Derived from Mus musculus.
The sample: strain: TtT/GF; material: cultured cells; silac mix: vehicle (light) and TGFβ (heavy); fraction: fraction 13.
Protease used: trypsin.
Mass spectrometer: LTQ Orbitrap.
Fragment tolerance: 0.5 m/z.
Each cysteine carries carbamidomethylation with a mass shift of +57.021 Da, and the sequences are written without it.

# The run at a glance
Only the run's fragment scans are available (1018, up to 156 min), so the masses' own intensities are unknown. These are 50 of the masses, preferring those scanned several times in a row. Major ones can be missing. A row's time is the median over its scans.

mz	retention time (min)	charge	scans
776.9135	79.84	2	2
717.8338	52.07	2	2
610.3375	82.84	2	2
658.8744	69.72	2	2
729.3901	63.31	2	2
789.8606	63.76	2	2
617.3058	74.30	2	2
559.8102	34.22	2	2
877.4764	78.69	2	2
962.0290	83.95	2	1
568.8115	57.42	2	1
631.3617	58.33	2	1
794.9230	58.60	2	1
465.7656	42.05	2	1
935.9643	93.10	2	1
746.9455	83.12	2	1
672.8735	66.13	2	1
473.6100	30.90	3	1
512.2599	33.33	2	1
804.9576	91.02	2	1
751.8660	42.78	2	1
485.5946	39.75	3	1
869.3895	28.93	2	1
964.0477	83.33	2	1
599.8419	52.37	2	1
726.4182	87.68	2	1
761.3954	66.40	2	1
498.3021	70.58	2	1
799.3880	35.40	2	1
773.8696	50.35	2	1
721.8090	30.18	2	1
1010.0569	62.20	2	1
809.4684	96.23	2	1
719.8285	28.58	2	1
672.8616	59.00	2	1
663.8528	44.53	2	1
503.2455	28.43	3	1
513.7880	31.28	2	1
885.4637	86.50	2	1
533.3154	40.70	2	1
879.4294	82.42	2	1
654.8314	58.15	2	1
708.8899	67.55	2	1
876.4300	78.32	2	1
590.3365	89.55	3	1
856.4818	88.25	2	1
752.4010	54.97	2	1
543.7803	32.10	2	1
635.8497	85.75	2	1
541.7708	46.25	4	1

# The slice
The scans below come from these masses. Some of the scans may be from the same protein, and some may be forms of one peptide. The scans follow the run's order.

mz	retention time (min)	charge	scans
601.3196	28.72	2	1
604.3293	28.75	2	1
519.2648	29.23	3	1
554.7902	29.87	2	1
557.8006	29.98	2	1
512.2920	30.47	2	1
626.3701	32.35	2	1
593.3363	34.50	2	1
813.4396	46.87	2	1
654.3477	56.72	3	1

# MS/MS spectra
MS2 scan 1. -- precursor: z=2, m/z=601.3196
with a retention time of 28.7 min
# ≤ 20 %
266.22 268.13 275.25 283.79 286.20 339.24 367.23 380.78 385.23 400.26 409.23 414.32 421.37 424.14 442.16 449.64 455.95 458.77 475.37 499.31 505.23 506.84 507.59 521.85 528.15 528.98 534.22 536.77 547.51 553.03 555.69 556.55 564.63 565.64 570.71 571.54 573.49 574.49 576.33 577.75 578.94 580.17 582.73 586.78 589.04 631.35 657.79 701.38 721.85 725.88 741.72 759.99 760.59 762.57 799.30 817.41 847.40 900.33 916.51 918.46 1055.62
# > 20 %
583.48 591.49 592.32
Call: EGVVGPELHHK (0.99)
Fragment annotation:
- 592.32: prec-H2O++
- 817.41: y7
- 458.77: y8++
- 918.46: b9
- 916.51: y8
- 536.77: y10++
- 380.78: y6++
- 421.37: y3
- 266.22: y2-H2O

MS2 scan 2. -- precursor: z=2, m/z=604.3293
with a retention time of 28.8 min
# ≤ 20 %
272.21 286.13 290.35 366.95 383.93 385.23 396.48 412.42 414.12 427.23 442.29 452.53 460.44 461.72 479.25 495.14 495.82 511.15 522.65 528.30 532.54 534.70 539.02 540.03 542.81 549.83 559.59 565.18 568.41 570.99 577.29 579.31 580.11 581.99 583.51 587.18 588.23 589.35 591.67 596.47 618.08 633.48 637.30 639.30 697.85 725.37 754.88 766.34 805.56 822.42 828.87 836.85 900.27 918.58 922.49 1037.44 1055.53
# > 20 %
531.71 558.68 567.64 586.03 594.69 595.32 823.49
Compared with scan 1, the neutral mass is about 6.02 Da heavier. The peaks in common include scan 1's b9. Shifted by that mass, divided by the ion's charge: that scan's y3 to 427.23, y7 to 823.49, y8 to 922.49, y8++ to 461.72.
Call: EGVVGPELHHK(+6.02) (0.99)
Fragment annotation:
- 595.32: prec-H2O++
- 823.49: y7
- 766.34: y6
- 461.72: y8++
- 918.58: b9
- 922.49: y8
- 1037.44: b10-H2O
- 1055.53: b10
- 272.21: y2-H2O
- 900.27: b9-H2O
- 286.13: b3
- 427.23: y3

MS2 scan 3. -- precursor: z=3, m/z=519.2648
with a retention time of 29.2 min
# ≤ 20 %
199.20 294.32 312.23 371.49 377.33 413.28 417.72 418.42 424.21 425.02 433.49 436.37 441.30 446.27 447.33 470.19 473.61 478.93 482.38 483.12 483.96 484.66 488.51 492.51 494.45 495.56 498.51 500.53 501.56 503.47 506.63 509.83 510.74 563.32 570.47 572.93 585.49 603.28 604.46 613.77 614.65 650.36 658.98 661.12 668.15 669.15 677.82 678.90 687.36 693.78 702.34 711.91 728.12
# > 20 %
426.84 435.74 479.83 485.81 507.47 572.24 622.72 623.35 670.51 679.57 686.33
Call: TPLTSADEHNIHSK(+6.02) (0.99)
Fragment annotation:
- 679.57: y12++
- 485.81: y13+++
- 622.72: y11++
- 435.74: y7++
- 686.33: b7
- 572.24: y10++
- 482.38: b5-H2O
- 728.12: y13++
- 312.23: b3
- 604.46: y5
- 658.98: b12++
- 687.36: b7 iso1
- 199.20: b2
- 377.33: y3
- 413.28: b4
- 702.34: b13++

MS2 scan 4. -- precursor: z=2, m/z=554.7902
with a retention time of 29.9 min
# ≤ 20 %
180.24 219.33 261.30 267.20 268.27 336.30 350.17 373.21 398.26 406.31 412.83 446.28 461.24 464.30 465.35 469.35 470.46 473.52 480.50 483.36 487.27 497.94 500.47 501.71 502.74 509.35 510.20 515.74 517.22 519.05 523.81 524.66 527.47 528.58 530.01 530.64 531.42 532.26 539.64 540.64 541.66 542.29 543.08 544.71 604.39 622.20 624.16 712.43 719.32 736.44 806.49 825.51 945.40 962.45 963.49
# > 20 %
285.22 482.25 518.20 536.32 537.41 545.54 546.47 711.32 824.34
Call: NGLLSHNPEK (0.99)
Fragment annotation:
- 824.34: y7
- 711.32: y6
- 545.54: prec-H2O++
- 285.22: b3
- 736.44: b7
- 487.27: y4
- 373.21: y3
- 624.16: y5
- 497.94: y9++
- 962.45: b9
- 622.20: b6
- 825.51: y7 iso1
- 712.43: y6 iso1
- 719.32: b7-NH3
- 398.26: b4
- 604.39: b6-H2O
- 267.20: b3-H2O
- 963.49: b9 iso1
- 945.40: b9-NH3
- 806.49: y7-H2O

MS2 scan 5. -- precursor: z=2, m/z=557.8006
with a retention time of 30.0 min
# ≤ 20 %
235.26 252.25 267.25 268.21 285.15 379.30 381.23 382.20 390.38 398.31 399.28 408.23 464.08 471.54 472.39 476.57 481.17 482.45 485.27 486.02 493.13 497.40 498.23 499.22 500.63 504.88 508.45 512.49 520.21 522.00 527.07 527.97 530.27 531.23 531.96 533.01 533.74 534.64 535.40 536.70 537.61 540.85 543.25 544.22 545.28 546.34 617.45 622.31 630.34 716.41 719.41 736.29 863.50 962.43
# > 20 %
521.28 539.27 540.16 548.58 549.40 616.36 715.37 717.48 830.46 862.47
Compared with scan 4, this peptide measures about 6.02 Da heavier. The peaks in common include scan 4's b3, b4, b6, b7 and b9. Moved by the same mass: that scan's y3 to 379.30, y4 to 493.13, y5 to 630.34, y6 to 717.48, y7 to 830.46.
Call: NGLLSHNPEK(+6.02) (0.99)
Fragment annotation:
- 548.58: prec-H2O++
- 830.46: y7
- 717.48: y6
- 285.15: b3
- 736.29: b7
- 493.13: y4
- 379.30: y3
- 485.27: b5
- 962.43: b9
- 630.34: y5
- 381.23: b4-NH3
- 622.31: b6
- 268.21: b3-NH3
- 719.41: b7-NH3
- 398.31: b4
- 267.25: b3-H2O

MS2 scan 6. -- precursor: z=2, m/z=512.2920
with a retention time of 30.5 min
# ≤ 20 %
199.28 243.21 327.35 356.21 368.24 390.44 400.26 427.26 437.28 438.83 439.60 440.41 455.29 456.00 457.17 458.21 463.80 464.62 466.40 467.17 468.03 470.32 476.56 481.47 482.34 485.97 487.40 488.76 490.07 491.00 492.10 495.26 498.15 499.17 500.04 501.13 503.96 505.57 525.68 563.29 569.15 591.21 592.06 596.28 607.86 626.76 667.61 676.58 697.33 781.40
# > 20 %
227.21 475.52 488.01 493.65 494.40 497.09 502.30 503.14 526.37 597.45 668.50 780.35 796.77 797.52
Call: LLEAAAQSSK(+6.02) (0.99)
Fragment annotation:
- 797.52: y8
- 503.14: prec-H2O++
- 668.50: y7
- 597.45: y6
- 227.21: b2
- 526.37: y5
- 199.28: a2
- 327.35: y3
- 427.26: b4
- 455.29: y4
- 356.21: b3
- 697.33: b7
- 437.28: y4-H2O

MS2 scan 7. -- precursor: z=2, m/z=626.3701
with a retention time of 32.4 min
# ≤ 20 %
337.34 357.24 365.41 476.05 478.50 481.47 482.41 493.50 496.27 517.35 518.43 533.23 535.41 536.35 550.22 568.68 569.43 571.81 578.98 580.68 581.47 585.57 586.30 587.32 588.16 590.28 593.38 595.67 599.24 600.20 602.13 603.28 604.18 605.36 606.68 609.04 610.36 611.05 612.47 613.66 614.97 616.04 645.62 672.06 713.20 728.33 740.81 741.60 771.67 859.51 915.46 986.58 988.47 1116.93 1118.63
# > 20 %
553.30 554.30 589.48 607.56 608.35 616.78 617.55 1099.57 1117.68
Call: K(+6.02)EETQPPVALK(+6.02) (0.99)
Fragment annotation:
- 617.55: prec-H2O++
- 1117.68: y10
- 1099.57: b10
- 604.18: b5-H2O
- 986.58: b9
- 988.47: y9
- 859.51: y8
- 915.46: b8
- 337.34: y3
- 1118.63: y10 iso1

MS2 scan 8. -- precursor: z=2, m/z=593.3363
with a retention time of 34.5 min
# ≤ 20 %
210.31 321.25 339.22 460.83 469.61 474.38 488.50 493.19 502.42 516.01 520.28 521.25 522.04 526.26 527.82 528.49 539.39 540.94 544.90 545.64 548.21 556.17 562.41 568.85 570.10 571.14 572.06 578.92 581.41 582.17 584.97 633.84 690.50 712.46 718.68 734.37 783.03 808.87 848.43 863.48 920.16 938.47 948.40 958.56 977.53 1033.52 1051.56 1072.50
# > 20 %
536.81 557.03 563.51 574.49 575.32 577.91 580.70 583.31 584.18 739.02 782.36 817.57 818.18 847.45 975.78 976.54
Call: IPTR(+6.02)PFEEGK(+6.02) (0.99)
Fragment annotation:
- 536.81: y9++
- 584.18: prec-H2O++
- 976.54: b8
- 847.45: b7
- 321.25: y3-H2O
- 1033.52: b9
- 210.31: y2
- 977.53: b8 iso1
- 712.46: y6
- 339.22: y3
- 474.38: b4
- 1072.50: y9
- 488.50: y8++
- 848.43: b7 iso1
- 690.50: a6

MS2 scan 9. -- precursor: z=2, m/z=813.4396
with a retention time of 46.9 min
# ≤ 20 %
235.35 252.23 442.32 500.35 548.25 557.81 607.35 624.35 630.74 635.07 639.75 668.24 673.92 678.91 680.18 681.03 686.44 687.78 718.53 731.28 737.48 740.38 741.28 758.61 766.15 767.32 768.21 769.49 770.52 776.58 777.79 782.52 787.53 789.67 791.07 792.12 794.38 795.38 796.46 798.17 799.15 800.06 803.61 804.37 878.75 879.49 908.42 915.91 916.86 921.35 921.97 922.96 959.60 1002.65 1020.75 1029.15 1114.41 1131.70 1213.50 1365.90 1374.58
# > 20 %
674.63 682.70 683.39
Call: FIPHENGIHTIDVK(+6.02) (0.99)
Fragment annotation:
- 683.39: y12++
- 674.63: y12-H2O++
- 795.38: b7
- 1114.41: y10-NH3
- 1374.58: b12
- 740.38: y13++
- 737.48: b13++
- 607.35: b5-NH3
- 796.46: b7 iso1
- 1131.70: y10
- 1002.65: y9
- 252.23: y2
- 718.53: y6
- 624.35: b5
- 908.42: b8

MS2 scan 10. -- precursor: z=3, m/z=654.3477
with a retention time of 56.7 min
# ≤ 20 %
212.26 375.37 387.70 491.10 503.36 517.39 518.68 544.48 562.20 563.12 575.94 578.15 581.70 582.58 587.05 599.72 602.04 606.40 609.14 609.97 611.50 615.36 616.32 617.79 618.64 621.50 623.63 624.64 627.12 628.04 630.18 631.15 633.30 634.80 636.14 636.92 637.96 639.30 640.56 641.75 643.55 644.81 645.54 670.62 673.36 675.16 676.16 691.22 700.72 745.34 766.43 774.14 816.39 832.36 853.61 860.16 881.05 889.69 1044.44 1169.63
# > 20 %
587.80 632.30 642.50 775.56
Call: EAPNPIHLTVDTGLQHGR(+6.02) (0.99)
Fragment annotation:
- 587.80: y16+++
- 775.56: y14++
- 387.70: y7++
- 644.81: b12++
- 881.05: y16++
- 611.50: y17+++
- 670.62: y12++
- 503.36: y4
- 375.37: y3
- 1169.63: b11-H2O
- 832.36: y15++
- 602.04: y11++
- 616.32: y5

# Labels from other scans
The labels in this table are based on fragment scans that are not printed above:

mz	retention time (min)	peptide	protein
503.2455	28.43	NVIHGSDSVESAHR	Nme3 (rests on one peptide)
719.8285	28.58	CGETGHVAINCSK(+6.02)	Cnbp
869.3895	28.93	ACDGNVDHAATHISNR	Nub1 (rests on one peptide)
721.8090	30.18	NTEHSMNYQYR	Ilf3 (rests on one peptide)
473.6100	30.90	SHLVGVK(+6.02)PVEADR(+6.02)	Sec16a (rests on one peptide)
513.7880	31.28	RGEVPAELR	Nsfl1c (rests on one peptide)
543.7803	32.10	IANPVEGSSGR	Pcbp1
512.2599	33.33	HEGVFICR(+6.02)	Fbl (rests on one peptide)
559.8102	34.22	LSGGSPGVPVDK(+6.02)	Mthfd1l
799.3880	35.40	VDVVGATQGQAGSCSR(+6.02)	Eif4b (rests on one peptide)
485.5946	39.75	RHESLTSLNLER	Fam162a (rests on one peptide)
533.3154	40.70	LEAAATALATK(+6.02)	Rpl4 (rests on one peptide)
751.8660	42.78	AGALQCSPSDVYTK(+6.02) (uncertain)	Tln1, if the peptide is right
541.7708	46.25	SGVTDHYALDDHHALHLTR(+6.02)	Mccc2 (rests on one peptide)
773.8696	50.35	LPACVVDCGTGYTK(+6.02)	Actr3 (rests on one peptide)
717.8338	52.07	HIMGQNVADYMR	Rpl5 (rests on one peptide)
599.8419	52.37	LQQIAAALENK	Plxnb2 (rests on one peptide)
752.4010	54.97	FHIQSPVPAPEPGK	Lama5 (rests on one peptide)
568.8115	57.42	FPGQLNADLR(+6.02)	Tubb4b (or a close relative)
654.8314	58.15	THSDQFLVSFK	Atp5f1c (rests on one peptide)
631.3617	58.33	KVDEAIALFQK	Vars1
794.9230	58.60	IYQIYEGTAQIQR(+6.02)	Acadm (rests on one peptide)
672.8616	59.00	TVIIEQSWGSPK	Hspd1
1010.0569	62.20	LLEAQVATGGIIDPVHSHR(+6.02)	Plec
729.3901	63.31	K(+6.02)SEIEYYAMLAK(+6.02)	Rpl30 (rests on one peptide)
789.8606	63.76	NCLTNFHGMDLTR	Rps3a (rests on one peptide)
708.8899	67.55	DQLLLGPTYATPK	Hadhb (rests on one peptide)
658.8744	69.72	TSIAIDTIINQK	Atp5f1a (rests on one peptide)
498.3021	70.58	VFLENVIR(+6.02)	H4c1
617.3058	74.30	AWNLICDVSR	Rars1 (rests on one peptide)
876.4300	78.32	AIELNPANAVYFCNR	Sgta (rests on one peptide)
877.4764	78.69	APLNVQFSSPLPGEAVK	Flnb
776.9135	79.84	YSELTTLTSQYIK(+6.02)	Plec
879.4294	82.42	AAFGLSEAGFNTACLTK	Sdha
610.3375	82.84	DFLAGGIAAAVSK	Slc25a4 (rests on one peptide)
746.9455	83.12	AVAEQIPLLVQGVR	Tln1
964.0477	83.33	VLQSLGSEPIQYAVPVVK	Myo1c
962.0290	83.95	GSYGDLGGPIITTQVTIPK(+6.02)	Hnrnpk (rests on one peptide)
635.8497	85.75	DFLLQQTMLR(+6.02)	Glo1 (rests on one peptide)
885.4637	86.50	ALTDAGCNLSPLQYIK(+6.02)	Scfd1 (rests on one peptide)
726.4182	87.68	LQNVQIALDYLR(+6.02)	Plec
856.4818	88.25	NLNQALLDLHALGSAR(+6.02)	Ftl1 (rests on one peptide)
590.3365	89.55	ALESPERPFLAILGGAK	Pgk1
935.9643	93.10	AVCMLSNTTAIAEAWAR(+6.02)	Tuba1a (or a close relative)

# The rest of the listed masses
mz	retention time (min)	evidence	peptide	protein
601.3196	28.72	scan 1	EGVVGPELHHK	Plec
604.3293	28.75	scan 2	EGVVGPELHHK(+6.02)	Plec
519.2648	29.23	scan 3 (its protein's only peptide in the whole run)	TPLTSADEHNIHSK(+6.02)	Cep170 (rests on one peptide)
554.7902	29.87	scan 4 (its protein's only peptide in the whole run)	NGLLSHNPEK	Mpp1 (rests on one peptide)
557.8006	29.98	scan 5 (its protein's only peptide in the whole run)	NGLLSHNPEK(+6.02)	Mpp1 (rests on one peptide)
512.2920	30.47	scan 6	LLEAAAQSSK(+6.02)	Plec
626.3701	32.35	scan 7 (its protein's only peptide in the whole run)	K(+6.02)EETQPPVALK(+6.02)	Serbp1 (rests on one peptide)
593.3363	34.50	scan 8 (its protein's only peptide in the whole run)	IPTR(+6.02)PFEEGK(+6.02)	Gorasp2 (rests on one peptide)
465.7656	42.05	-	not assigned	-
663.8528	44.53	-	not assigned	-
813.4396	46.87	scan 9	FIPHENGIHTIDVK(+6.02)	Flnb
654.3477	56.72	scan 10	EAPNPIHLTVDTGLQHGR(+6.02)	Eif3f
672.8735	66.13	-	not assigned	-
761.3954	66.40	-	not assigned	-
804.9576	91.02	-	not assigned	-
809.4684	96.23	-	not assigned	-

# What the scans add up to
- Scans 1, 2 and 6: 2 peptides of Plectin (Plec, Q9QXS1). These scans cover residues 2900-2910 and 4607-4616 of its 4691 residues.